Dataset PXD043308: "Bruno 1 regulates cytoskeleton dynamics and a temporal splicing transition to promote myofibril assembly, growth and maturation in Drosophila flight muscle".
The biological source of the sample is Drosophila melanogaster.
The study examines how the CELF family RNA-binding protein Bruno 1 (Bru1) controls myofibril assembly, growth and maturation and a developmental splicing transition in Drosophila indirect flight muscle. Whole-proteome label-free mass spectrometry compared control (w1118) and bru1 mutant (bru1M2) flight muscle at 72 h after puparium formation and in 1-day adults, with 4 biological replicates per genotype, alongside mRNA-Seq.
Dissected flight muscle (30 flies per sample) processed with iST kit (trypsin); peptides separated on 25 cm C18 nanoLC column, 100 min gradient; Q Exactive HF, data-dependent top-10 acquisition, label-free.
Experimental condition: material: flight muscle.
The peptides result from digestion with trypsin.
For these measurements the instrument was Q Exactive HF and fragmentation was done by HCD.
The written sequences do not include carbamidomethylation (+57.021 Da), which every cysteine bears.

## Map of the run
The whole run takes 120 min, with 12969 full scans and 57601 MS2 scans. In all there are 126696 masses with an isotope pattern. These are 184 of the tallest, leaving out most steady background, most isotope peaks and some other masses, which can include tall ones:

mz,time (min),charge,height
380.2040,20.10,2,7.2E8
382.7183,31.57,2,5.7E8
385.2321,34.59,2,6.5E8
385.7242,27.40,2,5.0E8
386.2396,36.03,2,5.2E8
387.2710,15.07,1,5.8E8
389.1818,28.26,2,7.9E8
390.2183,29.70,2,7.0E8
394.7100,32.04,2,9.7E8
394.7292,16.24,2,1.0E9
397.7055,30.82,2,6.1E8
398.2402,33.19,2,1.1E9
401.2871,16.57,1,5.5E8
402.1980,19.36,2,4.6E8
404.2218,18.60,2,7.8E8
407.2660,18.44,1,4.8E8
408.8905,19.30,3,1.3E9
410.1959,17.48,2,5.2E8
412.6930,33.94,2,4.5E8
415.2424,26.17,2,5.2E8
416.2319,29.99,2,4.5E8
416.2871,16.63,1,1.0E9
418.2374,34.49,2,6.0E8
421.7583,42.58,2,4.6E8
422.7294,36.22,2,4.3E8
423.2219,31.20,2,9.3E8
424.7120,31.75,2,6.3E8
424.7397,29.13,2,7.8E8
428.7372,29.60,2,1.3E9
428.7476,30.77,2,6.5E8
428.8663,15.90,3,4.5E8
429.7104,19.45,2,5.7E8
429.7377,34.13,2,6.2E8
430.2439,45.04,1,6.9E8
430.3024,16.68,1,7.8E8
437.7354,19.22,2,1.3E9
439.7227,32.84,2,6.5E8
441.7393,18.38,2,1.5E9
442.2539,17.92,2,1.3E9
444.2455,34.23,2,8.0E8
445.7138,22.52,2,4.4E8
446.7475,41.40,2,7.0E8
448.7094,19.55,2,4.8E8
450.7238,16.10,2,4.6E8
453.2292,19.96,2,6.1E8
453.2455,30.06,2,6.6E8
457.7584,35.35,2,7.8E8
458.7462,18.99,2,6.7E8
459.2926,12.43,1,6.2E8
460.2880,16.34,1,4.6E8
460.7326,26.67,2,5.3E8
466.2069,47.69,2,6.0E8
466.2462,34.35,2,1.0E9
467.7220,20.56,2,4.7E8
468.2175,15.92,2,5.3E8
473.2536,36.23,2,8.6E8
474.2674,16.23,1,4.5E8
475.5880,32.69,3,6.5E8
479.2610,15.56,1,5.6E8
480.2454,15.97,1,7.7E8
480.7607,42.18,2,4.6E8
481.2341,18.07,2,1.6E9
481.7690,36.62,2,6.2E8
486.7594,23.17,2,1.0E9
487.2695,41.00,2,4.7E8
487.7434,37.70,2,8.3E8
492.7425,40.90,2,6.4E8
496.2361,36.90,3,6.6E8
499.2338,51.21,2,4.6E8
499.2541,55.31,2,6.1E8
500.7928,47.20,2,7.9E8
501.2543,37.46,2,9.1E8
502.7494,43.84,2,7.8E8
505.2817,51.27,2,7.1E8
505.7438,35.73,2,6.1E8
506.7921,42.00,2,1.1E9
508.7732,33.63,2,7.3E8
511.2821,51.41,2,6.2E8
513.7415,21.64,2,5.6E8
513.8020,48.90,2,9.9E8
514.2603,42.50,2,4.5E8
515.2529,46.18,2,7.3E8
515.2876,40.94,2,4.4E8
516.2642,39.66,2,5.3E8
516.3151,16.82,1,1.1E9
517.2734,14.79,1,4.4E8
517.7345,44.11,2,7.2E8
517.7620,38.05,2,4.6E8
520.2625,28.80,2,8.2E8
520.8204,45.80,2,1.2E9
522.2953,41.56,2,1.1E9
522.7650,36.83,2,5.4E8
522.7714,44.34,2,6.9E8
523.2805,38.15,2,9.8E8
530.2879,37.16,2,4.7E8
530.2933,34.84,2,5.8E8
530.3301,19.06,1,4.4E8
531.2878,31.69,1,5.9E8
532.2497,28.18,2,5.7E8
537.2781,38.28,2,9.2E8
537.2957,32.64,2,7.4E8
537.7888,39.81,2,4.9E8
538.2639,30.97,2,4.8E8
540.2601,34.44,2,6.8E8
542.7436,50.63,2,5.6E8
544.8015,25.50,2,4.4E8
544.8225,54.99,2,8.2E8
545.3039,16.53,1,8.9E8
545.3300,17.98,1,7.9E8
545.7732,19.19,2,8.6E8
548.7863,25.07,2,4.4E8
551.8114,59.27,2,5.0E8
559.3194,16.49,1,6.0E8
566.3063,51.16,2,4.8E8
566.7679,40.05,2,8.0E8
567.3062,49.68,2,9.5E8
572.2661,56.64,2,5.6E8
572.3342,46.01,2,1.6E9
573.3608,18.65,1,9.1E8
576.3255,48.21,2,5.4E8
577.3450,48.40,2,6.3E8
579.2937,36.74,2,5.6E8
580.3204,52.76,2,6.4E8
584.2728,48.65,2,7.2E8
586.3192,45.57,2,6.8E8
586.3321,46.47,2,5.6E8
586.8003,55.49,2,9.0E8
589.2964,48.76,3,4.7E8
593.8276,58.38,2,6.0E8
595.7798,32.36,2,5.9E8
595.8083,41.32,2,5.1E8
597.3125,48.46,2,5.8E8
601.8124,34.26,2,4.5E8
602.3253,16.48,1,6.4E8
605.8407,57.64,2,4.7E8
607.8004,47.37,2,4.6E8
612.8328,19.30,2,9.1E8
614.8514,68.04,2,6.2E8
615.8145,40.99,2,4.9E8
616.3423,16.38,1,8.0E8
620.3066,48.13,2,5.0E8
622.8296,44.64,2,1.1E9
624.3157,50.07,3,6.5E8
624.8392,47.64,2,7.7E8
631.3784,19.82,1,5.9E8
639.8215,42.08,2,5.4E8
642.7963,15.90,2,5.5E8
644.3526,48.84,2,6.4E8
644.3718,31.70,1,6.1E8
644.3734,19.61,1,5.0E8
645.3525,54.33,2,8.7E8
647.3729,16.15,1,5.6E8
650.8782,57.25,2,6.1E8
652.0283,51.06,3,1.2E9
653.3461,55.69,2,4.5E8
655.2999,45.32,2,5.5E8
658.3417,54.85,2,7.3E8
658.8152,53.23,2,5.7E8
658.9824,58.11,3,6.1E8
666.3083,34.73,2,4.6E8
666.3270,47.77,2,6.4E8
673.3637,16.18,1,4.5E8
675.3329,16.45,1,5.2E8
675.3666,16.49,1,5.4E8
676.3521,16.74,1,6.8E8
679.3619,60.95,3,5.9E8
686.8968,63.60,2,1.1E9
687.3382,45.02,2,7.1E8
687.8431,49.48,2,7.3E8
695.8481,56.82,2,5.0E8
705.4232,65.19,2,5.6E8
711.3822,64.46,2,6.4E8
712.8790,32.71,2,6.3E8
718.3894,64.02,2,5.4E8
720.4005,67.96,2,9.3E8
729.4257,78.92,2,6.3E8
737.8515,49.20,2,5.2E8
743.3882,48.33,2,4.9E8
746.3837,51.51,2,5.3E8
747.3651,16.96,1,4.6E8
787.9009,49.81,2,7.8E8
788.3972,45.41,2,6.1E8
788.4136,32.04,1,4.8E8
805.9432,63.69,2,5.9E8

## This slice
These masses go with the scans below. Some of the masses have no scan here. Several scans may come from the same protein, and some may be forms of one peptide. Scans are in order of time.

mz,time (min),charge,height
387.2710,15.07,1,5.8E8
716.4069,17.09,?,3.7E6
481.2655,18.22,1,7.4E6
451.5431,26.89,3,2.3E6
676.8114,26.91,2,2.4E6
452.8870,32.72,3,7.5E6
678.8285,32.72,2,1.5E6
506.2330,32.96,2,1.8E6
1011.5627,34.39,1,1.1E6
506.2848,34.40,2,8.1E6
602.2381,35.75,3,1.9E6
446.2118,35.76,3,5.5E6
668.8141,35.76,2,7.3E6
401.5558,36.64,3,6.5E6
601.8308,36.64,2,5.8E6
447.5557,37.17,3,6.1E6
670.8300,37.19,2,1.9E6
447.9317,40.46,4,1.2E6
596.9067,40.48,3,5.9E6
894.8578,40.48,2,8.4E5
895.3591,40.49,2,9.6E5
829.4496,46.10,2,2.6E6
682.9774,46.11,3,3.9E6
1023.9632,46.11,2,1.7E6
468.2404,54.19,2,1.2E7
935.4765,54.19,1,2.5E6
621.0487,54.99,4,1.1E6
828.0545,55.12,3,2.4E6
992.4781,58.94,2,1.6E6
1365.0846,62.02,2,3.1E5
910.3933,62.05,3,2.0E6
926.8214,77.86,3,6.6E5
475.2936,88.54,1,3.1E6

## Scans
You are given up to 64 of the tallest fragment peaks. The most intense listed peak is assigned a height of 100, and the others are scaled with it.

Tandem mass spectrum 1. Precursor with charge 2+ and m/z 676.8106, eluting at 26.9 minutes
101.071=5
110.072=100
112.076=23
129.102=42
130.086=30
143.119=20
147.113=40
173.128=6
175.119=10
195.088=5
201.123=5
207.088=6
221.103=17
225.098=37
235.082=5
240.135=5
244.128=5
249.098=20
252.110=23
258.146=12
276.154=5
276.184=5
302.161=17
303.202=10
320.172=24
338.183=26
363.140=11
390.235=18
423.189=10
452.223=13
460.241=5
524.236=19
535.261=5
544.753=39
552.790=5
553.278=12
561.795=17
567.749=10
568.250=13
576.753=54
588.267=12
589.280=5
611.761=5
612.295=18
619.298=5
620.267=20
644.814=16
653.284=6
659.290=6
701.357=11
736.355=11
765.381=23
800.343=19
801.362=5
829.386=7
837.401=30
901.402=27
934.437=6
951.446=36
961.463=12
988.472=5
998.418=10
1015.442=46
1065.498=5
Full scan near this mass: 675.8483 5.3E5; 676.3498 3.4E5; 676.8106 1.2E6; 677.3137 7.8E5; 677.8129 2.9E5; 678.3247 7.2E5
What each peak is: 147.113 is y1 +K | 276.154 is y2 +E | 423.189 is y3 +M(ox) | 524.236 is y4 +T | 653.284 is y5 +E | 800.343 is y6 +F | 901.402 is y7 +T | 1015.442 is y8 +N | 576.753 is y9²⁺ +H | 620.267 is y10²⁺ +S | 201.123 is b2 +IS | 338.183 is b3 +H | 452.223 is b4 +N | 553.278 is b5 +T | 829.386 is b7 +FE | 129.102 is y1-H2O | 130.086 is y1-NH3 | 258.146 is y2-H2O | 460.241 is y4-CH4SO | 589.280 is y5-CH4SO | 736.355 is y6-CH4SO | 837.401 is y7-CH4SO | 951.446 is y8-CH4SO | 998.418 is y8-NH3 | 544.753 is y9-CH4SO²⁺ | 567.749 is y9-H2O²⁺ | 568.250 is y9-NH3²⁺ | 588.267 is y10-CH4SO²⁺ | 611.761 is y10-NH3²⁺ | 320.172 is b3-H2O | 535.261 is b5-H2O | 173.128 is a2 | 644.814 is precursor-CH4SO²⁺ | 207.088 is int SH-H2O | 225.098 is int SH | 252.110 is int HN | 110.072 is H immonium
Best match: ISHNTFETM(ox)EK
Probability correct: 0.99
Protein: Ryanodine receptor (RyR, Q24498)

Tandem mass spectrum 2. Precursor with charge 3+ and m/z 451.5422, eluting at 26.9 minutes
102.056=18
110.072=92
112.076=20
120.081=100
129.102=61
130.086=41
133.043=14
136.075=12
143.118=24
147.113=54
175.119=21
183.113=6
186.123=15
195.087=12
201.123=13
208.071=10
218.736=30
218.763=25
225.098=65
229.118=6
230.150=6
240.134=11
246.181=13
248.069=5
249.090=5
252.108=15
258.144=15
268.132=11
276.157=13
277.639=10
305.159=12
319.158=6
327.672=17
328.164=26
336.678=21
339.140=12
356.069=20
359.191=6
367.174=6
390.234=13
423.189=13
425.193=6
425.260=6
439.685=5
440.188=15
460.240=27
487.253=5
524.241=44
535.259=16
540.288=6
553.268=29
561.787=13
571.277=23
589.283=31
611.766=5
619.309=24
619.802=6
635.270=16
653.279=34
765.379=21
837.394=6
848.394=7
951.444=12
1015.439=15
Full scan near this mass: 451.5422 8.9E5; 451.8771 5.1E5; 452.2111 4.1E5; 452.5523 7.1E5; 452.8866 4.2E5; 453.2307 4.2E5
The same neutral mass as scan 1, in a different charge state and at about the same time. Recurring here: that scan's b2, b5, y1, y2, y3, y4, y5 and y8.
What each peak is: 147.113 is y1 +K | 276.157 is y2 +E | 423.189 is y3 +M(ox) | 524.241 is y4 +T | 653.279 is y5 +E | 1015.439 is y8 +NTF | 201.123 is b2 +IS | 553.268 is b5 +HNT | 129.102 is y1-H2O | 130.086 is y1-NH3 | 258.144 is y2-H2O | 359.191 is y3-CH4SO | 460.240 is y4-CH4SO | 589.283 is y5-CH4SO | 635.270 is y5-H2O | 837.394 is y7-CH4SO | 951.444 is y8-CH4SO | 183.113 is b2-H2O | 535.259 is b5-H2O | 268.132 is b5-H2O²⁺ | 225.098 is int SH | 249.090 is int TM(ox) | 252.108 is int HN | 339.140 is int SHN | 440.188 is int SHNT | 102.056 is E immonium | 110.072 is H immonium | 120.081 is F immonium
Best match: ISHNTFETM(ox)EK
Probability correct: 0.99
Protein: Ryanodine receptor (RyR, Q24498)

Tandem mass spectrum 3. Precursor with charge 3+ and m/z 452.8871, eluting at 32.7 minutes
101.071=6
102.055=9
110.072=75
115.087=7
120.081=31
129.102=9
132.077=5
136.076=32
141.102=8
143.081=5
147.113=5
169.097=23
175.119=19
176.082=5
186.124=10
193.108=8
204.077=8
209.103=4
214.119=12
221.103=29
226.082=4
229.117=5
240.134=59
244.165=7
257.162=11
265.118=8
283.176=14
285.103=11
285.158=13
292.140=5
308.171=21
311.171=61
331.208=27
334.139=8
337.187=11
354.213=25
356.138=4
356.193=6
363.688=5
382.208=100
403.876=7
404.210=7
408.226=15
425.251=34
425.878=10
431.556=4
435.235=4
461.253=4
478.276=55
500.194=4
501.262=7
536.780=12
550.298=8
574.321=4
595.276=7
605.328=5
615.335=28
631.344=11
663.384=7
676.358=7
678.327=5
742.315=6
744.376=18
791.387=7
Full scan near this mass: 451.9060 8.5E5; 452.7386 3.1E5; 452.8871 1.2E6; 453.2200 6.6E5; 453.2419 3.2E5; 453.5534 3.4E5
What each peak is: 175.119 is y1 +R | 331.208 is y3 +GV | 478.276 is y4 +F | 615.335 is y5 +H | 308.171 is y5²⁺ | 744.376 is y6 +E | 501.262 is y9²⁺ +GSI | 536.780 is y10²⁺ +A | 403.876 is y11³⁺ +H | 285.103 is b2 +M(ox)H | 356.138 is b3 +A | 500.194 is b5 +GS | 742.315 is b7 +IE | 257.162 is y2-NH3 | 461.253 is y4-NH3 | 363.688 is y6-H2O²⁺ | 221.103 is b2-CH4SO | 292.140 is b3-CH4SO | 431.556 is precursor-CH4SO³⁺ | 102.055 is E immonium | 110.072 is H immonium | 120.081 is F immonium | 404.210 is y11³⁺ 13C
Best match: M(ox)HAGSIEHFGVR
Probability correct: 0.99
Protein: Ryanodine receptor (RyR, Q24498)

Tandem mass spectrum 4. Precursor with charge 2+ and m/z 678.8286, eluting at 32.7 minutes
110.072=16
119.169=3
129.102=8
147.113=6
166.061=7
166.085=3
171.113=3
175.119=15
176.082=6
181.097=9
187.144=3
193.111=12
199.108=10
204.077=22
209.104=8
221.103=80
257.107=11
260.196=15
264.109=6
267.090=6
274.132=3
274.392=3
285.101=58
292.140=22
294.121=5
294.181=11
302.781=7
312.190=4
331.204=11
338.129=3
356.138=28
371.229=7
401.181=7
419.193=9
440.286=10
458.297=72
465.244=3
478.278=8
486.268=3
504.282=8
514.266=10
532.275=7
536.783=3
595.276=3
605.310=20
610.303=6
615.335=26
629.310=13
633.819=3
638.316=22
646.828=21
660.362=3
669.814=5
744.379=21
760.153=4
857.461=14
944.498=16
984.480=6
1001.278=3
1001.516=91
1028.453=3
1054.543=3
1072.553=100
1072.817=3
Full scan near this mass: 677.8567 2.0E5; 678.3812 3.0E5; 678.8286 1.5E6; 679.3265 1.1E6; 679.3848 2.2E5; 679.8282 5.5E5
The same neutral mass as scan 3, at another charge and at about the same time. The peaks in common include that scan's b2, b3, y1, y3, y4, y5, y6 and y10²⁺.
What each peak is: 175.119 is y1 +R | 331.204 is y3 +GV | 478.278 is y4 +F | 615.335 is y5 +H | 744.379 is y6 +E | 857.461 is y7 +I | 944.498 is y8 +S | 1001.516 is y9 +G | 1072.553 is y10 +A | 536.783 is y10²⁺ | 605.310 is y11²⁺ +H | 285.101 is b2 +M(ox)H | 356.138 is b3 +A | 984.480 is y9-NH3 | 1054.543 is y10-H2O | 221.103 is b2-CH4SO | 267.090 is b2-H2O | 292.140 is b3-CH4SO | 338.129 is b3-H2O | 257.107 is a2 | 646.828 is precursor-CH4SO²⁺ | 669.814 is precursor-H2O²⁺ | 209.104 is int HA | 110.072 is H immonium
Best match: M(ox)HAGSIEHFGVR
Probability correct: 0.99
Protein: Ryanodine receptor (RyR, Q24498)

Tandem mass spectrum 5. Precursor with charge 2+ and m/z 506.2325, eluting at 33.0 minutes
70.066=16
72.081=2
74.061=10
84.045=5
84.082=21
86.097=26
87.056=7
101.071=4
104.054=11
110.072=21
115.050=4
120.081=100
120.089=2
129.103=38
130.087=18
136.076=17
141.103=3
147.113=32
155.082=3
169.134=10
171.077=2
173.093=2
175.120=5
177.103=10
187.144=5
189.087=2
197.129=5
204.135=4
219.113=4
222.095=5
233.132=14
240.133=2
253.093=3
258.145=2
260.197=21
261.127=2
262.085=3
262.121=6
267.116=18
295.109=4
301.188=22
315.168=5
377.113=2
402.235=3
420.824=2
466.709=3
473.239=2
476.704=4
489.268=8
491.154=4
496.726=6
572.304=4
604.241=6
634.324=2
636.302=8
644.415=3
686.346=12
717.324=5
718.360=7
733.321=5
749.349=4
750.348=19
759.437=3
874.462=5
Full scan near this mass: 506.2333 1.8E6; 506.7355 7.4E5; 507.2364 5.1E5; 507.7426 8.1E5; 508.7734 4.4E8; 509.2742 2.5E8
What each peak is: 147.113 is y1 +K | 260.197 is y2 +I | 489.268 is y4 +ND | 636.302 is y5 +M(ox) | 750.348 is y6 +N | 115.050 is b2 +GG | 262.121 is b3 +F | 129.103 is y1-H2O | 130.087 is y1-NH3 | 572.304 is y5-CH4SO | 686.346 is y6-CH4SO | 733.321 is y6-NH3 | 87.056 is a2 | 262.085 is int NM(ox) | 377.113 is int M(ox)ND | 491.154 is int NM(ox)ND | 84.082 is K-NH3 immonium | 86.097 is L/I immonium | 104.054 is M immonium | 120.081 is F immonium
Best match: GGFNM(ox)NDIK
Probability correct: 0.99
Protein: Ryanodine receptor (RyR, Q24498)

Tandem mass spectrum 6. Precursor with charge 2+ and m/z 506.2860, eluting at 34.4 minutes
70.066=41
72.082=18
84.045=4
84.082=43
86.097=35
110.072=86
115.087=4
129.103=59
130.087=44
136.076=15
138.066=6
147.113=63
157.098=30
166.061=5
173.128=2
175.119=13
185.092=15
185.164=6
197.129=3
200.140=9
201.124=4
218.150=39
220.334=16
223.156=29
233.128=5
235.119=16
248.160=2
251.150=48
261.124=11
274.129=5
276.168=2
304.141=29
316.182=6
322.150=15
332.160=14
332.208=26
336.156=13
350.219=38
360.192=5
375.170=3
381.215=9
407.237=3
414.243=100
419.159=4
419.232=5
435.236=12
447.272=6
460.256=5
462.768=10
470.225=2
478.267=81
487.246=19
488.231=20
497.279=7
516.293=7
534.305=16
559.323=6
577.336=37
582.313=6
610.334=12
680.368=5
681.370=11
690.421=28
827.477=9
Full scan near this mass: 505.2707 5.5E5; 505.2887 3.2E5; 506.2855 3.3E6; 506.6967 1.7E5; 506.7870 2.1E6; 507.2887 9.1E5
What each peak is: 147.113 is y1 +K | 218.150 is y2 +A | 381.215 is y3 +Y | 478.267 is y4 +P | 577.336 is y5 +V | 690.421 is y6 +L | 827.477 is y7 +H | 414.243 is y7²⁺ | 462.768 is y8²⁺ +P | 185.092 is b2 +SP | 322.150 is b3 +H | 435.236 is b4 +L | 534.305 is b5 +V | 316.182 is b6²⁺ +P | 129.103 is y1-H2O | 130.087 is y1-NH3 | 200.140 is y2-H2O | 201.124 is y2-NH3 | 460.256 is y4-H2O | 304.141 is b3-H2O | 516.293 is b5-H2O | 157.098 is a2 | 497.279 is precursor-H2O²⁺ | 197.129 is int VP | 223.156 is int HL-CO | 233.128 is int PY-CO | 235.119 is int PH | 251.150 is int HL | 261.124 is int PY | 332.160 is int PYA | 350.219 is int HLV | 360.192 is int VPY | 447.272 is int PHLV | 70.066 is P immonium | 72.082 is V immonium | 84.082 is K-NH3 immonium | 86.097 is L/I immonium | 110.072 is H immonium | 136.076 is Y immonium
Best match: SPHLVPYAK
Probability correct: 0.99
Protein: Ryanodine receptor (RyR, Q24498)

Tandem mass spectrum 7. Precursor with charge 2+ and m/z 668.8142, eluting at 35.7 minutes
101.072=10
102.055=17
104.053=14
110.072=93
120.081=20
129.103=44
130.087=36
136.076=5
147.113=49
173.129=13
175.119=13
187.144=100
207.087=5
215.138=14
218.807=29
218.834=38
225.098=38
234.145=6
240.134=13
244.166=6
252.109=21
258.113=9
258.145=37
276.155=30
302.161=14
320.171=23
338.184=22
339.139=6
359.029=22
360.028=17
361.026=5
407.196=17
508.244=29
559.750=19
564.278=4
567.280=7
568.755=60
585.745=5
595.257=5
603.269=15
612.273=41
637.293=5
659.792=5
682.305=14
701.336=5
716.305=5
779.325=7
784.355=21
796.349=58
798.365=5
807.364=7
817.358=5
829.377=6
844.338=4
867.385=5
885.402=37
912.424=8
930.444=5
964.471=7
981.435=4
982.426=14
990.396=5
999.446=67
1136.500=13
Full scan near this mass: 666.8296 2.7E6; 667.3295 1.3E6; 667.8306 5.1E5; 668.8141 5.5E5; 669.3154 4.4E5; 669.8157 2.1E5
Against scan 2, this peptide measures about 15.99 Da lighter. Recurring here: that scan's y1 and y2. Shifted by that mass: scan 2's y3 to 407.196, y4 to 508.244, y5 to 637.293, y8 to 999.446.
What each peak is: 147.113 is y1 +K | 276.155 is y2 +E | 407.196 is y3 +M | 508.244 is y4 +T | 637.293 is y5 +E | 784.355 is y6 +F | 885.402 is y7 +T | 999.446 is y8 +N | 1136.500 is y9 +H | 568.755 is y9²⁺ | 612.273 is y10²⁺ +S | 338.184 is b3 +ISH | 829.377 is b7 | 129.103 is y1-H2O | 130.087 is y1-NH3 | 258.145 is y2-H2O | 867.385 is y7-H2O | 981.435 is y8-H2O | 982.426 is y8-NH3 | 559.750 is y9-H2O²⁺ | 603.269 is y10-H2O²⁺ | 320.171 is b3-H2O | 912.424 is b8-H2O | 173.129 is a2 | 207.087 is int SH-H2O | 225.098 is int SH | 252.109 is int HN | 339.139 is int SHN | 102.055 is E immonium | 104.053 is M immonium | 110.072 is H immonium | 120.081 is F immonium
Best match: ISHNTFETMEK
Probability correct: 0.99
Protein: Ryanodine receptor (RyR, Q24498)

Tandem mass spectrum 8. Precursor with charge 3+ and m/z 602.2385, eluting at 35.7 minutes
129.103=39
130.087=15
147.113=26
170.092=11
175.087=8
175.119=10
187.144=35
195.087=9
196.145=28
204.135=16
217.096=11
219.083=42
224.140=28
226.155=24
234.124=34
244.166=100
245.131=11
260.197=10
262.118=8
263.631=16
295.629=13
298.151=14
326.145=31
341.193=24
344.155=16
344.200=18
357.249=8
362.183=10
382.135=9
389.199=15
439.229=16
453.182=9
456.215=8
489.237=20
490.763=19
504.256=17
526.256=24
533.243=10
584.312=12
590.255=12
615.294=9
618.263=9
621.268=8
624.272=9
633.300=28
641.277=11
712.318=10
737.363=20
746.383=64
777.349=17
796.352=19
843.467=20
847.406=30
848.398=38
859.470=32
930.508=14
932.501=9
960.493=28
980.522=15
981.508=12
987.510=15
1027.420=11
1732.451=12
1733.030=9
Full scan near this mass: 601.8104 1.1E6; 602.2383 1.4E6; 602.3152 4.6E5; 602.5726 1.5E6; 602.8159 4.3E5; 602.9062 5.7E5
What each peak is: 175.119 is y1 +R | 590.255 is y4 +HM(ox)M | 295.629 is y4²⁺ | 453.182 is y7²⁺ +EAD | 262.118 is b2 +NF | 526.256 is y4-CH4SO | 263.631 is y4-CH4SO²⁺ | 641.277 is y5-CH4SO | 712.318 is y6-CH4SO | 1027.420 is y9-CH4SO | 234.124 is a2
Best match: NFDEHADAEADHM(ox)MR
Probability correct: 0.50
Also possible: NFDEHADAEADHMM(ox)R (prob. 0.40)
Protein: Ryanodine receptor (RyR, Q24498)
Likely co-fragmented peptide: GGTGAIIEYHGK, 2+, precursor 601.81. Ions: 147.113 is y1 | 204.135 is y2 | 341.193 is y3 | 344.155 is b5 | 504.256 is y4 | 633.300 is y5 | 746.383 is y6 | 859.470 is y7 | 930.508 is y8

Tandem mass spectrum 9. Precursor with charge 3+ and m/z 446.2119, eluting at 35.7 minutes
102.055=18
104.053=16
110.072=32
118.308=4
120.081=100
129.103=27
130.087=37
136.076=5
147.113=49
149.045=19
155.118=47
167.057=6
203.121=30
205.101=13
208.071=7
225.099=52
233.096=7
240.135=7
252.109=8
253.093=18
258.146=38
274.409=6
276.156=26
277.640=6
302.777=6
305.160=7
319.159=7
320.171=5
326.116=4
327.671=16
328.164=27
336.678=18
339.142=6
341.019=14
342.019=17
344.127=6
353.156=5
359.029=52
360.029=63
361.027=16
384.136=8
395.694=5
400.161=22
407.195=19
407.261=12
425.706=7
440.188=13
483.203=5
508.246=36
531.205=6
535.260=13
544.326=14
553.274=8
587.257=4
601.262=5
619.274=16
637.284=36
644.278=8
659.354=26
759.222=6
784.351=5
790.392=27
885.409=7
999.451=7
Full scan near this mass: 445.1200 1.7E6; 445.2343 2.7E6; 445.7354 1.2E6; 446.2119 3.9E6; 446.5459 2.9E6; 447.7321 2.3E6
The same neutral mass as scan 7, in a different charge state and at about the same time. Recurring here: that scan's y1, y2, y3, y4, y5, y6, y7 and y8.
What each peak is: 147.113 is y1 +K | 276.156 is y2 +E | 407.195 is y3 +M | 508.246 is y4 +T | 637.284 is y5 +E | 784.351 is y6 +F | 885.409 is y7 +T | 999.451 is y8 +N | 553.274 is b5 | 129.103 is y1-H2O | 130.087 is y1-NH3 | 258.146 is y2-H2O | 619.274 is y5-H2O | 320.171 is b3-H2O | 535.260 is b5-H2O | 587.257 is b10-NH3²⁺ | 339.142 is int SHN | 353.156 is int HNT | 440.188 is int SHNT | 102.055 is E immonium | 104.053 is M immonium | 110.072 is H immonium | 120.081 is F immonium
Best match: ISHNTFETMEK
Probability correct: 0.99
Protein: Ryanodine receptor (RyR, Q24498)
Likely co-fragmented peptide: VMDHFIK, 2+, precursor 445.23. Ions: 483.203 is b4 | 544.326 is y4 | 659.354 is y5 | 790.392 is y6

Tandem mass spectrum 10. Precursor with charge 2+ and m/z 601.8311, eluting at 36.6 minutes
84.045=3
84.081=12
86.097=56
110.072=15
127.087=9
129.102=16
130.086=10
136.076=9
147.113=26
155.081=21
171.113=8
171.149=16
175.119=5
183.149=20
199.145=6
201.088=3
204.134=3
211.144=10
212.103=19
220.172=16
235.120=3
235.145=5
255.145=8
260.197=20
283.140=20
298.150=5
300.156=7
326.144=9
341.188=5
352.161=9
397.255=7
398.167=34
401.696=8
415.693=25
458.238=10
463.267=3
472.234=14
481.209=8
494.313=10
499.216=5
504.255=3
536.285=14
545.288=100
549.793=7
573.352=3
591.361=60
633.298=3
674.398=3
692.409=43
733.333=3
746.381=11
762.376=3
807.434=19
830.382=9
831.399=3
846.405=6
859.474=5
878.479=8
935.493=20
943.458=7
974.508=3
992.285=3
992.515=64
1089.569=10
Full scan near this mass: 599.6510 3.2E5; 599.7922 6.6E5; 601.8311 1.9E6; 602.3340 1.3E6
What each peak is: 147.113 is y1 +K | 260.197 is y2 +L | 397.255 is y3 +H | 494.313 is y4 +P | 591.361 is y5 +P | 692.409 is y6 +T | 807.434 is y7 +D | 878.479 is y8 +A | 935.493 is y9 +G | 992.515 is y10 +G | 1089.569 is y11 +P | 545.288 is y11²⁺ | 211.144 is b2 +IP | 943.458 is b10 | 472.234 is b10²⁺ | 129.102 is y1-H2O | 130.086 is y1-NH3 | 674.398 is y6-H2O | 974.508 is y10-H2O | 536.285 is y11-H2O²⁺ | 183.149 is a2 | 127.087 is int PG-CO | 155.081 is int PG | 212.103 is int PGG | 235.120 is int PH | 283.140 is int PGGA | 398.167 is int PGGAD | 499.216 is int PGGADT | 84.081 is K-NH3 immonium | 86.097 is L/I immonium | 110.072 is H immonium
Best match: IPGGADTPPHLK
Probability correct: 0.99
Protein: Ryanodine receptor (RyR, Q24498)

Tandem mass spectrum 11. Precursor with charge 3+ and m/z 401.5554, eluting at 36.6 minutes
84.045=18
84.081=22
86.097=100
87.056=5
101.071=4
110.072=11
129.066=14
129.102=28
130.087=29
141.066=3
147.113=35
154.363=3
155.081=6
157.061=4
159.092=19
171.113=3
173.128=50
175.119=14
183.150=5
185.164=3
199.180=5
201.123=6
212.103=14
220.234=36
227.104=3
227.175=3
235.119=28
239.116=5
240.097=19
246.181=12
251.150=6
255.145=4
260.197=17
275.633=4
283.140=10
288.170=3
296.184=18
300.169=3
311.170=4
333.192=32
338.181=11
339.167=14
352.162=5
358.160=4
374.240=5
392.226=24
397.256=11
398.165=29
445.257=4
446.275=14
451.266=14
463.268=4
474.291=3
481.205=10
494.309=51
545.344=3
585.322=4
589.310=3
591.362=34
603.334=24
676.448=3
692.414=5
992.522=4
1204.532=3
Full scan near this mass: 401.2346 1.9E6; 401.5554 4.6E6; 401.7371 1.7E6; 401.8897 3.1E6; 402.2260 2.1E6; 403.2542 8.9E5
The same neutral mass as scan 10, at another charge and at about the same time. Recurring here: scan 10's y1, y2, y3, y4, y5, y6 and y10.
What each peak is: 147.113 is y1 +K | 260.197 is y2 +L | 397.256 is y3 +H | 494.309 is y4 +P | 591.362 is y5 +P | 296.184 is y5²⁺ | 692.414 is y6 +T | 992.522 is y10 | 129.102 is y1-H2O | 130.087 is y1-NH3 | 183.150 is a2 | 212.103 is int PGG | 283.140 is int PGGA | 398.165 is int PGGAD | 445.257 is int PPHL | 84.081 is K-NH3 immonium | 86.097 is L/I immonium | 110.072 is H immonium
Best match: IPGGADTPPHLK
Probability correct: 0.99
Protein: Ryanodine receptor (RyR, Q24498)

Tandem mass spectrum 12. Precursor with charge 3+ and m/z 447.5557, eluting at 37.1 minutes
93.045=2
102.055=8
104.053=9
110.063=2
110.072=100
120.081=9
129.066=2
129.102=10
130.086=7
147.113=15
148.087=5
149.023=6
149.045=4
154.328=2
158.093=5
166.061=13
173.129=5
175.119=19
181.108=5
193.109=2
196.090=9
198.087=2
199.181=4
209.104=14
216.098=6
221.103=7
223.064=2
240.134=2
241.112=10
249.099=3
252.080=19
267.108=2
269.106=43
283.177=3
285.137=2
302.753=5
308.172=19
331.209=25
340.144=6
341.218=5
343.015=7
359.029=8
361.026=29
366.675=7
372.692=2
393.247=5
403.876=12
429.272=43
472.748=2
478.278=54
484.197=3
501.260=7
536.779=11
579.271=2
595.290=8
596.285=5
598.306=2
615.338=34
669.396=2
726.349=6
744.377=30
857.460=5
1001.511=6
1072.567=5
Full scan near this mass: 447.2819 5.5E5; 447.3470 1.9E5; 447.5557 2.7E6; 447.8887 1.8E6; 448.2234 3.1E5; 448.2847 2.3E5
Against scan 3, the neutral mass is about 15.99 Da lighter. Shared peaks include that scan's y3, y4, y5, y5²⁺, y6, y9²⁺, y10²⁺ and y11³⁺. Shifted by that mass: that scan's b2 to 269.106, b3 to 340.144, b5 to 484.197.
What each peak is: 175.119 is y1 +R | 331.209 is y3 +GV | 478.278 is y4 +F | 615.338 is y5 +H | 308.172 is y5²⁺ | 744.377 is y6 +E | 372.692 is y6²⁺ | 857.460 is y7 +I | 472.748 is y8²⁺ +S | 1001.511 is y9 +G | 501.260 is y9²⁺ | 536.779 is y10²⁺ +A | 403.876 is y11³⁺ +H | 269.106 is b2 +MH | 340.144 is b3 +A | 484.197 is b5 +GS | 158.093 is y1-NH3 | 598.306 is y5-NH3 | 579.271 is b6-H2O | 241.112 is a2 | 129.066 is int AG | 181.108 is int HA-CO | 198.087 is int AGS-H2O | 209.104 is int HA | 216.098 is int AGS | 249.099 is int EH-H2O | 267.108 is int EH | 285.137 is int HF | 102.055 is E immonium | 104.053 is M immonium | 110.072 is H immonium | 120.081 is F immonium
Best match: MHAGSIEHFGVR
Probability correct: 0.99
Protein: Ryanodine receptor (RyR, Q24498)

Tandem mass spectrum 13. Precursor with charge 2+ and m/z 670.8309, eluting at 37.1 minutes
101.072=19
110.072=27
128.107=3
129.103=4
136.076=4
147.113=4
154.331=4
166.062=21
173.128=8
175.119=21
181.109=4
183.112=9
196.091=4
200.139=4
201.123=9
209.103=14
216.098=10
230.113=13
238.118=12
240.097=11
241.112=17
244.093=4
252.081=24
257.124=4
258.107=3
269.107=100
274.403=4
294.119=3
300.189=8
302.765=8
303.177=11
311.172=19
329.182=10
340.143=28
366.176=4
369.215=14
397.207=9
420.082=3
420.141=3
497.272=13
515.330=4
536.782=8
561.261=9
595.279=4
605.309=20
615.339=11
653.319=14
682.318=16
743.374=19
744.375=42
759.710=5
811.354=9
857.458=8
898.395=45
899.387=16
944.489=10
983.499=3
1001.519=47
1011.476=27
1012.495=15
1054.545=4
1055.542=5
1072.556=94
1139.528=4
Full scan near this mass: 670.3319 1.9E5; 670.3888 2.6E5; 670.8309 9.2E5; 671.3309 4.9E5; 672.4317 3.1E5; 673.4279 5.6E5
The same neutral mass as scan 12, at another charge and at about the same time. Shared peaks include that scan's b2, b3, y1, y5, y6, y7, y9 and y10²⁺.
What each peak is: 175.119 is y1 +R | 615.339 is y5 | 744.375 is y6 +E | 857.458 is y7 +I | 944.489 is y8 +S | 1001.519 is y9 +G | 1072.556 is y10 +A | 536.782 is y10²⁺ | 605.309 is y11²⁺ +H | 269.107 is b2 +MH | 340.143 is b3 +A | 983.499 is y9-H2O | 1054.545 is y10-H2O | 1055.542 is y10-NH3 | 241.112 is a2 | 173.128 is int SI-CO | 181.109 is int HA-CO | 183.112 is int SI-H2O | 201.123 is int SI | 209.103 is int HA | 216.098 is int AGS | 329.182 is int AGSI | 110.072 is H immonium
Best match: MHAGSIEHFGVR
Probability correct: 0.99
Protein: Ryanodine receptor (RyR, Q24498)

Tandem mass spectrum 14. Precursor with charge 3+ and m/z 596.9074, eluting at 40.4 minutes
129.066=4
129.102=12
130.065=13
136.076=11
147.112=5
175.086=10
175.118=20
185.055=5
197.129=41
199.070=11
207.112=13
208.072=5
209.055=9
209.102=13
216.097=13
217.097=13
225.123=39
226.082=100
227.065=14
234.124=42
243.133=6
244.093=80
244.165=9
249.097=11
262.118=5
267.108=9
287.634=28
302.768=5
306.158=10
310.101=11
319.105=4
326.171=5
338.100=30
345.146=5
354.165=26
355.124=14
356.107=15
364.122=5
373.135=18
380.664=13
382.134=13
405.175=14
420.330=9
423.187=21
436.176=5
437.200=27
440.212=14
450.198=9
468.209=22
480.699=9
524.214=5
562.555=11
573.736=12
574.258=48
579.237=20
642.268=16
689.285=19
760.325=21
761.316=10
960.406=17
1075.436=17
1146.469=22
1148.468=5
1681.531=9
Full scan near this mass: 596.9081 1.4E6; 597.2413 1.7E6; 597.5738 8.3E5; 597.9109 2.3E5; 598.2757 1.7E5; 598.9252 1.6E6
What each peak is: 175.118 is y1 +R | 306.158 is y2 +M | 437.200 is y3 +M | 574.258 is y4 +H | 287.634 is y4²⁺ | 689.285 is y5 +D | 345.146 is y5²⁺ | 760.325 is y6 +A | 380.664 is y6²⁺ | 960.406 is y8 +AE | 480.699 is y8²⁺ | 1075.436 is y9 +D | 1146.469 is y10 +A | 573.736 is y10²⁺ | 642.268 is y11²⁺ +H | 262.118 is b2 +NF | 436.176 is y7-H2O²⁺ | 234.124 is a2 | 382.134 is int DEH
Best match: NFDEHADAEADHMMR
Probability correct: 0.99
Protein: Ryanodine receptor (RyR, Q24498)

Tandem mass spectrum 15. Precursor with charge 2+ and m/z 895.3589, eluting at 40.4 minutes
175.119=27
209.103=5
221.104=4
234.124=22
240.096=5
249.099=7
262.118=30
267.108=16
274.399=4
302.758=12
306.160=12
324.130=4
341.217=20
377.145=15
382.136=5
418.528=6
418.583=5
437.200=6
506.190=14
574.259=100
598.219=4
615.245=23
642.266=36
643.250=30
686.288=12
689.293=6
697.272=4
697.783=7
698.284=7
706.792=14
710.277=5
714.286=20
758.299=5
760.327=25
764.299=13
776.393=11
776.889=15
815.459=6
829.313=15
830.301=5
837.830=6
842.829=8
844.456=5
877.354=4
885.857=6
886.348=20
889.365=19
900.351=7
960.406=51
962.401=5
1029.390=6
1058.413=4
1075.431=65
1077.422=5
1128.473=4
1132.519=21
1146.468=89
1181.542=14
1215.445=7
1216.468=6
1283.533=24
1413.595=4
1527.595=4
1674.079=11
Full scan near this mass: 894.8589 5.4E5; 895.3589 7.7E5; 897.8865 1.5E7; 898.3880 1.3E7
What each peak is: 175.119 is y1 +R | 306.160 is y2 +M | 437.200 is y3 +M | 574.259 is y4 +H | 689.293 is y5 +D | 760.327 is y6 +A | 889.365 is y7 +E | 960.406 is y8 +A | 1075.431 is y9 +D | 1146.468 is y10 +A | 1283.533 is y11 +H | 642.266 is y11²⁺ | 706.792 is y12²⁺ +E | 1527.595 is y13 +D | 764.299 is y13²⁺ | 837.830 is y14²⁺ +F | 262.118 is b2 +NF | 377.145 is b3 +D | 506.190 is b4 +E | 643.250 is b5 +H | 714.286 is b6 +A | 829.313 is b7 +D | 900.351 is b8 +A | 1029.390 is b9 +E | 1215.445 is b11 +AD | 1058.413 is y9-NH3 | 697.783 is y12-H2O²⁺ | 698.284 is y12-NH3²⁺ | 234.124 is a2 | 686.288 is a6 | 885.857 is precursor-H2O²⁺ | 886.348 is precursor-NH3²⁺ | 209.103 is int HA | 249.099 is int EH-H2O | 267.108 is int EH | 324.130 is int HAD | 382.136 is int DEH
Best match: NFDEHADAEADHMMR via the M+1 peak
Probability correct: 0.99
Protein: Ryanodine receptor (RyR, Q24498)

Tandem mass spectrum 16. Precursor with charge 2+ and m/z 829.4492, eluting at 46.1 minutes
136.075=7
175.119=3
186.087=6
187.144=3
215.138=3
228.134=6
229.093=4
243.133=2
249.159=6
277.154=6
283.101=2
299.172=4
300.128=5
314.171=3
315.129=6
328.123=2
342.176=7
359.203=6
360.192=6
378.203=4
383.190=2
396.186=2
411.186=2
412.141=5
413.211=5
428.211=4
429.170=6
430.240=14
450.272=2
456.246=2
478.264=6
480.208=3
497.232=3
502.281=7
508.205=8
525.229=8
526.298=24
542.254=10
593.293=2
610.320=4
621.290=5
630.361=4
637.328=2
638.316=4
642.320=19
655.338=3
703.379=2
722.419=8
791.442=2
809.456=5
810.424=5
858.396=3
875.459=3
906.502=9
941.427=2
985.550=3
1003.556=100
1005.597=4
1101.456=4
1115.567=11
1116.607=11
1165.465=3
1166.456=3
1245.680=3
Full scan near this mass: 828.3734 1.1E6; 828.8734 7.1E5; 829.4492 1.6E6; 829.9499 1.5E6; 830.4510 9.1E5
What each peak is: 526.298 is y5 | 722.419 is y7 +PV | 809.456 is y8 +S | 906.502 is y9 +P | 1003.556 is y10 +P | 502.281 is y10²⁺ | 1245.680 is y12 +EI | 228.134 is b2 +LN | 342.176 is b3 +N | 413.211 is b4 +A | 542.254 is b5 +E | 655.338 is b6 +I | 791.442 is y8-H2O | 985.550 is y10-H2O | 396.186 is b4-NH3 | 525.229 is b5-NH3 | 637.328 is b6-H2O | 638.316 is b6-NH3 | 1115.567 is b11-NH3 | 186.087 is int NA | 215.138 is int EI-CO | 229.093 is int NN | 243.133 is int EI | 300.128 is int NNA | 314.171 is int AEI | 315.129 is int NAE | 428.211 is int NAEI | 429.170 is int NNAE | 478.264 is int PPSPV
Best match: LNNAEIPPSPVPQGPK
Probability correct: 0.99
Protein: Ryanodine receptor (RyR, Q24498)
Likely co-fragmented peptide: LYTLCM(ox)TDPDAPSR, 2+, precursor 828.38. Ions: 175.119 is y1 | 277.154 is b2 | 359.203 is y3 | 378.203 is b3 | 430.240 is y4 | 642.320 is y6 | 858.396 is y8 | 1165.465 is y10

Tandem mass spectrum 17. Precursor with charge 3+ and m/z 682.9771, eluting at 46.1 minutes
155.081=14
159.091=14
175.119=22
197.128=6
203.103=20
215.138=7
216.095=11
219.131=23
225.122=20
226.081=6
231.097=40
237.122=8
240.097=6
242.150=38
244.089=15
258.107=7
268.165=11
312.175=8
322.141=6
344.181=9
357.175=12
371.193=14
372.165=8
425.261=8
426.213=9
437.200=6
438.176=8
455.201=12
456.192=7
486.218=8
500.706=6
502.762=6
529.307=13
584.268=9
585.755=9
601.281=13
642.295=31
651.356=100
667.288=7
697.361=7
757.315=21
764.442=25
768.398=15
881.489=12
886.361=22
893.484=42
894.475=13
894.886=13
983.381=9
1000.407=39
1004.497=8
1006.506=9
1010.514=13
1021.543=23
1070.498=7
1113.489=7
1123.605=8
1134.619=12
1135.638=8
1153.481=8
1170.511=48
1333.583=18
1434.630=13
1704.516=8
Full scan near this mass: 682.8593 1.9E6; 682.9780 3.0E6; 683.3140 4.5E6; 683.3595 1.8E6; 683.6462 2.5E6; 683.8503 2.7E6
What each peak is: 175.119 is y1 +R | 312.175 is y2 +H | 426.213 is y3 +N | 642.295 is y5 +SE | 757.315 is y6 +D | 886.361 is y7 +E | 1000.407 is y8 +N | 500.706 is y8²⁺ | 1113.489 is y9 +L | 1170.511 is y10 +G | 585.755 is y10²⁺ | 1333.583 is y11 +Y | 667.288 is y11²⁺ | 1434.630 is y12 +T | 242.150 is b2 +IQ | 983.381 is y8-NH3 | 1153.481 is y10-NH3 | 894.886 is y15-NH3²⁺ | 225.122 is b2-NH3 | 322.141 is int TYG | 357.175 is int LNE | 372.165 is int QGW | 159.091 is W immonium
Best match: IQQGWTYGLNEDSENHR
Probability correct: 0.90
Protein: Ryanodine receptor (RyR, Q24498)
Likely co-fragmented peptide: TELQEIPEHLR, 2+, precursor 682.86. Ions: 231.097 is b2 | 344.181 is b3 | 425.261 is y3 | 601.281 is b5 | 651.356 is y5 | 764.442 is y6 | 893.484 is y7 | 1021.543 is y8 | 1134.619 is y9

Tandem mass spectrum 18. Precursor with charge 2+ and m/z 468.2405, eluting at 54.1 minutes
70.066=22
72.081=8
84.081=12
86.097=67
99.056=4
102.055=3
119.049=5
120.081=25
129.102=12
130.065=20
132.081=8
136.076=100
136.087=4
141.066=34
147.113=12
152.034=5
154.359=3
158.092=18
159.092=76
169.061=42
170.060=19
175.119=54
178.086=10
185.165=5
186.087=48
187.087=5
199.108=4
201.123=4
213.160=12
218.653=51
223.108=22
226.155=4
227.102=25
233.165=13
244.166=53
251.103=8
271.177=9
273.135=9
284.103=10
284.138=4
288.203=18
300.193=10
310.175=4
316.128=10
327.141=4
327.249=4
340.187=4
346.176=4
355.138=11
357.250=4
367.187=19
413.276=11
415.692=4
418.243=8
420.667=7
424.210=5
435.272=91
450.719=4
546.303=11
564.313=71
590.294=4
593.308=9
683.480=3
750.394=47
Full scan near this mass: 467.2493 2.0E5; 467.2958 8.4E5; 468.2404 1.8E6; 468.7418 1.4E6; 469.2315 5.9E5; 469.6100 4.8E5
What each peak is: 175.119 is y1 +R | 288.203 is y2 +L | 435.272 is y3 +F | 564.313 is y4 +E | 750.394 is y5 +W | 186.087 is b2 +AN | 271.177 is y2-NH3 | 418.243 is y3-NH3 | 546.303 is y4-H2O | 367.187 is y5-NH3²⁺ | 424.210 is y6-NH3²⁺ | 169.061 is b2-NH3 | 355.138 is b3-NH3 | 158.092 is a2 | 316.128 is int WE | 86.097 is L/I immonium | 102.055 is E immonium | 120.081 is F immonium | 159.092 is W immonium
Best match: ANWEFLR
Probability correct: 0.99
Protein: Ryanodine receptor (RyR, Q24498)

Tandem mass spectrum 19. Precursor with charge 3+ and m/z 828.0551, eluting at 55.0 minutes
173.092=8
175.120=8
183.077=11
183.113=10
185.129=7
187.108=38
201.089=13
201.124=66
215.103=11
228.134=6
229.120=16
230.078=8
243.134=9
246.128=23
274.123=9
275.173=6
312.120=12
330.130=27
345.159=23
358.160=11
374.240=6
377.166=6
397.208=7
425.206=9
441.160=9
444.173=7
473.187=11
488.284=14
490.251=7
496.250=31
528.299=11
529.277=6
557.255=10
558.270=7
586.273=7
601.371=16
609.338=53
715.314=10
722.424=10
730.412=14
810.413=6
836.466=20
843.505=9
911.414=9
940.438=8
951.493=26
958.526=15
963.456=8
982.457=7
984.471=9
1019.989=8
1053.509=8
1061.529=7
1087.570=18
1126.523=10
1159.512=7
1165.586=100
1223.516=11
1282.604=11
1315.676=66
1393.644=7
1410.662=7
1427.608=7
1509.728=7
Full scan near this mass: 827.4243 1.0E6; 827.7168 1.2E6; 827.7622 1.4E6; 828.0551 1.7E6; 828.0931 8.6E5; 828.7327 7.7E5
What each peak is: 528.299 is y4 | 911.414 is y7 +HMD | 982.457 is y8 +A | 1053.509 is y9 +A | 1282.604 is y11 +TQ | 1410.662 is y12 +Q | 1509.728 is y13 +V | 984.471 is y17²⁺ | 1019.989 is y18²⁺ +A | 201.089 is b2 +EA | 330.130 is b3 +E | 1393.644 is y12-NH3 | 940.438 is y16-NH3²⁺ | 183.077 is b2-H2O | 312.120 is b3-H2O | 425.206 is b4-H2O | 496.250 is b5-H2O | 1159.512 is b21-NH3²⁺ | 173.092 is a2
Best match: EAEIAAQMQVQTQAAHMDHMLK via the M+1 peak
Probability correct: 0.85
Also possible: something unlisted (prob. 0.15)
Protein: Ryanodine receptor (RyR, Q24498)

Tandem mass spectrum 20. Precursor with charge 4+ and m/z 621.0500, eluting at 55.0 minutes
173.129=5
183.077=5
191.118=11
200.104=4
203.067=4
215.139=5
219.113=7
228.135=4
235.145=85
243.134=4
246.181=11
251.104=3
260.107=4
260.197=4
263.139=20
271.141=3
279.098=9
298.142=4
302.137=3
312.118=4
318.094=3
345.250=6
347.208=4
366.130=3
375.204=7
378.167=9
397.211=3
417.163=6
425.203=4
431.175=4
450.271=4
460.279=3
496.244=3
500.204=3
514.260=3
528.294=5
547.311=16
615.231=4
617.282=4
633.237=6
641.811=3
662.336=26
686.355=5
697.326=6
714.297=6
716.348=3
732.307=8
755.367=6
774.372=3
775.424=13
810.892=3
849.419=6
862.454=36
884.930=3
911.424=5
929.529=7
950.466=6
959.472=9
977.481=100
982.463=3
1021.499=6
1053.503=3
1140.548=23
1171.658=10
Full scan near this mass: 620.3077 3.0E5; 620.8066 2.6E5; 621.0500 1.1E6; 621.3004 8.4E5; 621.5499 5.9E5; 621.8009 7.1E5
What each peak is: 260.197 is y2 +LK | 528.294 is y4 +HM | 774.372 is y6 +MD | 911.424 is y7 +H | 982.463 is y8 +A | 1053.503 is y9 +A | 641.811 is y11²⁺ +TQ | 755.367 is y13²⁺ +VQ | 884.930 is y15²⁺ +MQ | 514.260 is b5 | 697.326 is y12-NH3²⁺ | 810.892 is y14-NH3²⁺ | 183.077 is b2-H2O | 312.118 is b3-H2O | 425.203 is b4-H2O | 496.244 is b5-H2O | 302.137 is a3
Best match: EAEIAAQMQVQTQAAHMDHMLK
Probability correct: 0.90
Protein: Ryanodine receptor (RyR, Q24498)
Likely co-fragmented peptide: AFATYASYAFK, 2+, precursor 620.31. Ions: 219.113 is b2 | 686.355 is y6 | 849.419 is y7 | 950.466 is y8 | 1021.499 is y9

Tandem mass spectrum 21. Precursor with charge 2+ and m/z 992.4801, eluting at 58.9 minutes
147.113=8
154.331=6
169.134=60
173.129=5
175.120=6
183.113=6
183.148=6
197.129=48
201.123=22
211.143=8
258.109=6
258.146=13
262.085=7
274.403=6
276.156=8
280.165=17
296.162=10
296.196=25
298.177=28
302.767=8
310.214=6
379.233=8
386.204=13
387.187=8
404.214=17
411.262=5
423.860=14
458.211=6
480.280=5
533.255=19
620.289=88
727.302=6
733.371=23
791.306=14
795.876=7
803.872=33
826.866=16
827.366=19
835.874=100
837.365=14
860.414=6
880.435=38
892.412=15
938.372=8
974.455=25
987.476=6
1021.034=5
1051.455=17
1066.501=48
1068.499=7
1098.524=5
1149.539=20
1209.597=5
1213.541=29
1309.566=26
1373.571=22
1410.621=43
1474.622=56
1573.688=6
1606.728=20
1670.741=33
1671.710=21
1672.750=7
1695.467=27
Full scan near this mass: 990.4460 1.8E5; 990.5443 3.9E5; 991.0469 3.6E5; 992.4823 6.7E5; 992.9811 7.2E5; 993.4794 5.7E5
What each peak is: 147.113 is y1 +K | 276.156 is y2 +E | 404.214 is y3 +Q | 533.255 is y4 +E | 620.289 is y5 +S | 733.371 is y6 +I | 880.435 is y7 +F | 1066.501 is y9 +GE | 1213.541 is y10 +M(ox) | 1373.571 is y11 +C | 1474.622 is y12 +T | 1573.688 is y13 +V | 1670.741 is y14 +P | 835.874 is y14²⁺ | 892.412 is y15²⁺ +L | 201.123 is b2 +LS | 411.262 is b4 +LP | 258.146 is y2-H2O | 386.204 is y3-H2O | 387.187 is y3-NH3 | 1149.539 is y10-CH4SO | 1309.566 is y11-CH4SO | 1410.621 is y12-CH4SO | 803.872 is y14-CH4SO²⁺ | 826.866 is y14-H2O²⁺ | 827.366 is y14-NH3²⁺ | 860.414 is y15-CH4SO²⁺ | 183.113 is b2-H2O | 296.196 is b3-H2O | 173.129 is a2 | 169.134 is int PV-CO | 183.148 is int LP-CO | 197.129 is int PV | 211.143 is int LP | 258.109 is int EQ | 262.085 is int TC | 280.165 is int SLP-H2O | 298.177 is int SLP | 310.214 is int LPV
Best match: LSLPVTCM(ox)GEFISEQEK
Probability correct: 0.90
Protein: Ryanodine receptor (RyR, Q24498)

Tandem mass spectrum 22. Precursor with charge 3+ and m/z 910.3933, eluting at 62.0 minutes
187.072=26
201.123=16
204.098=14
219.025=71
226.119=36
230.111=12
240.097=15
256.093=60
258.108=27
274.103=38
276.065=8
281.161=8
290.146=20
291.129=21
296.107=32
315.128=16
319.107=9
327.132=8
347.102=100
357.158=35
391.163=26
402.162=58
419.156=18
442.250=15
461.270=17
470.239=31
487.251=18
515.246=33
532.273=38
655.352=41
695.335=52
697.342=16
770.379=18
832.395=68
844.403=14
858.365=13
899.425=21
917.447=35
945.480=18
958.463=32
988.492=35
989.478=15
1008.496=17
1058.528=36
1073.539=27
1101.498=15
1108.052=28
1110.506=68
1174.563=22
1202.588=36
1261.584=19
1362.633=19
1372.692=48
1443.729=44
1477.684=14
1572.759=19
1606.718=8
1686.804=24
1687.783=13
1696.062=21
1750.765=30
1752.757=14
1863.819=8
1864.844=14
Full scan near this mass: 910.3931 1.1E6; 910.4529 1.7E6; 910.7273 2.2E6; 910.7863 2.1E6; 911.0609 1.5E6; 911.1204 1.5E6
What each peak is: 461.270 is y4 | 655.352 is y6 +GH | 770.379 is y7 +D | 917.447 is y8 +F | 988.492 is y9 +A | 1174.563 is y10 +W | 1261.584 is y11 +S | 1362.633 is y12 +T | 1477.684 is y13 +D | 1606.718 is y14 +E | 1750.765 is y16 +GS | 1110.506 is y21²⁺ | 187.072 is b2 +AD | 347.102 is b3 +C | 1101.498 is y21-H2O²⁺ | 319.107 is a3 | 226.119 is int PGA | 357.158 is int PGAM | 391.163 is int AFDG
Best match: ADCYPGAMLGSEDTSWAFDGHNVTK
Probability correct: 0.99
Protein: Ryanodine receptor (RyR, Q24498)
Likely co-fragmented peptide: SGEQIVTVTQNEAGLEQIHYLEDR, 3+, precursor 910.45. Ions: 274.103 is b3 | 290.146 is y2 | 402.162 is b4 | 515.246 is b5 | 532.273 is y4 | 695.335 is y5 | 832.395 is y6 | 945.480 is y7 | 1073.539 is y8 | 1372.692 is y11 | 1443.729 is y12 | 1572.759 is y13 | 1686.804 is y14

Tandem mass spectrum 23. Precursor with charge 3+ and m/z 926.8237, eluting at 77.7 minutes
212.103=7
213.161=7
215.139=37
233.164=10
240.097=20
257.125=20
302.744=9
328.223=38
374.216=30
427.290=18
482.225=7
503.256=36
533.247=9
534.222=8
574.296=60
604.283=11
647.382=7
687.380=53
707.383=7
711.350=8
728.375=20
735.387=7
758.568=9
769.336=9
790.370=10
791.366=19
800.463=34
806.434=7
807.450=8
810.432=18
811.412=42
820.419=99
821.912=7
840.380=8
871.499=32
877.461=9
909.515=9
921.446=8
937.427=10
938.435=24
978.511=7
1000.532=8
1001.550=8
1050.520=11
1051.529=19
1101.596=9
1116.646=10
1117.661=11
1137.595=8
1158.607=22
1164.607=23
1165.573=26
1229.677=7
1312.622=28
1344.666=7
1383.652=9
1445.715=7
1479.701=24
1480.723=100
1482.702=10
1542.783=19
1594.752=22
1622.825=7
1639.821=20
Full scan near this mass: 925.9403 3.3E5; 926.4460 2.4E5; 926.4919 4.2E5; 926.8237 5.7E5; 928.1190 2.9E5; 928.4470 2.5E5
What each peak is: 374.216 is y3 +AQR | 503.256 is y4 +E | 574.296 is y5 +A | 687.380 is y6 +L | 800.463 is y7 +L | 871.499 is y8 +A | 1000.532 is y9 +E | 1101.596 is y10 +T | 1158.607 is y11 +G | 1344.666 is y13 +GE | 1445.715 is y14 +T | 1542.783 is y15 +P | 1639.821 is y16 +P | 820.419 is y16²⁺ | 215.139 is b2 +TL | 328.223 is b3 +L | 427.290 is b4 +V | 647.382 is b6 +YG | 810.432 is b7 +Y | 909.515 is b8 +V | 1622.825 is y16-NH3 | 811.412 is y16-H2O²⁺ | 213.161 is int LV | 482.225 is int PPTGE
Best match: TLLVYGYVLDPPTGEGTEALLAEAQR via the M+2 peak
Probability correct: 0.99
Protein: Ryanodine receptor (RyR, Q24498)

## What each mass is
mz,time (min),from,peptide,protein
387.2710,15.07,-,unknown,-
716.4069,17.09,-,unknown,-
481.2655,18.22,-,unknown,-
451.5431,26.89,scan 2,ISHNTFETM(ox)EK,RyR
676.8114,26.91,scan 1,ISHNTFETM(ox)EK,RyR
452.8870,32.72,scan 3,M(ox)HAGSIEHFGVR,RyR
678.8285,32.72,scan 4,M(ox)HAGSIEHFGVR,RyR
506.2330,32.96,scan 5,GGFNM(ox)NDIK,RyR
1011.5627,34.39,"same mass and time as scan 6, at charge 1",SPHLVPYAK,RyR
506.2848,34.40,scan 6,SPHLVPYAK,RyR
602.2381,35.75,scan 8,NFDEHADAEADHM(ox)MR (site uncertain),RyR
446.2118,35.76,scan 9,ISHNTFETMEK,RyR
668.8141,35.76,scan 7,ISHNTFETMEK,RyR
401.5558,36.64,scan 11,IPGGADTPPHLK,RyR
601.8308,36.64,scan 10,IPGGADTPPHLK,RyR
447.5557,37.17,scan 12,MHAGSIEHFGVR,RyR
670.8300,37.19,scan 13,MHAGSIEHFGVR,RyR
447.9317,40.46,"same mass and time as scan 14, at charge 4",NFDEHADAEADHMMR,RyR
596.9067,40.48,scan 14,NFDEHADAEADHMMR,RyR
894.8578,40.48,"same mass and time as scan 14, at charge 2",NFDEHADAEADHMMR,RyR
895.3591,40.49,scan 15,NFDEHADAEADHMMR via the M+1 peak,RyR
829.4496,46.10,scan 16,LNNAEIPPSPVPQGPK,RyR
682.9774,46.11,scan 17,IQQGWTYGLNEDSENHR,RyR
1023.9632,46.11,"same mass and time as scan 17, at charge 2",IQQGWTYGLNEDSENHR,RyR
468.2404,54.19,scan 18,ANWEFLR,RyR
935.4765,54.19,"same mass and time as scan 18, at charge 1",ANWEFLR,RyR
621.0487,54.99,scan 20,EAEIAAQMQVQTQAAHMDHMLK,RyR
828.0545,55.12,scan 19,EAEIAAQMQVQTQAAHMDHMLK via the M+1 peak,RyR
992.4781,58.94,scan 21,LSLPVTCM(ox)GEFISEQEK,RyR
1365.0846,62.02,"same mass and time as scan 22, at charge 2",ADCYPGAMLGSEDTSWAFDGHNVTK,RyR
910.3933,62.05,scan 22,ADCYPGAMLGSEDTSWAFDGHNVTK,RyR
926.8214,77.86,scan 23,TLLVYGYVLDPPTGEGTEALLAEAQR via the M+2 peak,RyR
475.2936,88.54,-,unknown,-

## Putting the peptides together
- Scans 1, 2, 3, 4, 5, 6, 7, 8, 9, 10, 11, 12, 13, 14, 15, 16, 17, 18, 19, 20, 21, 22 and 23: 13 peptides of Ryanodine receptor (RyR, Q24498). These scans cover residues 1003-1028, 1047-1072, 1113-1149, 1269-1315, 1332-1362, 1367-1381 and 1486-1501 of its 5127 residues.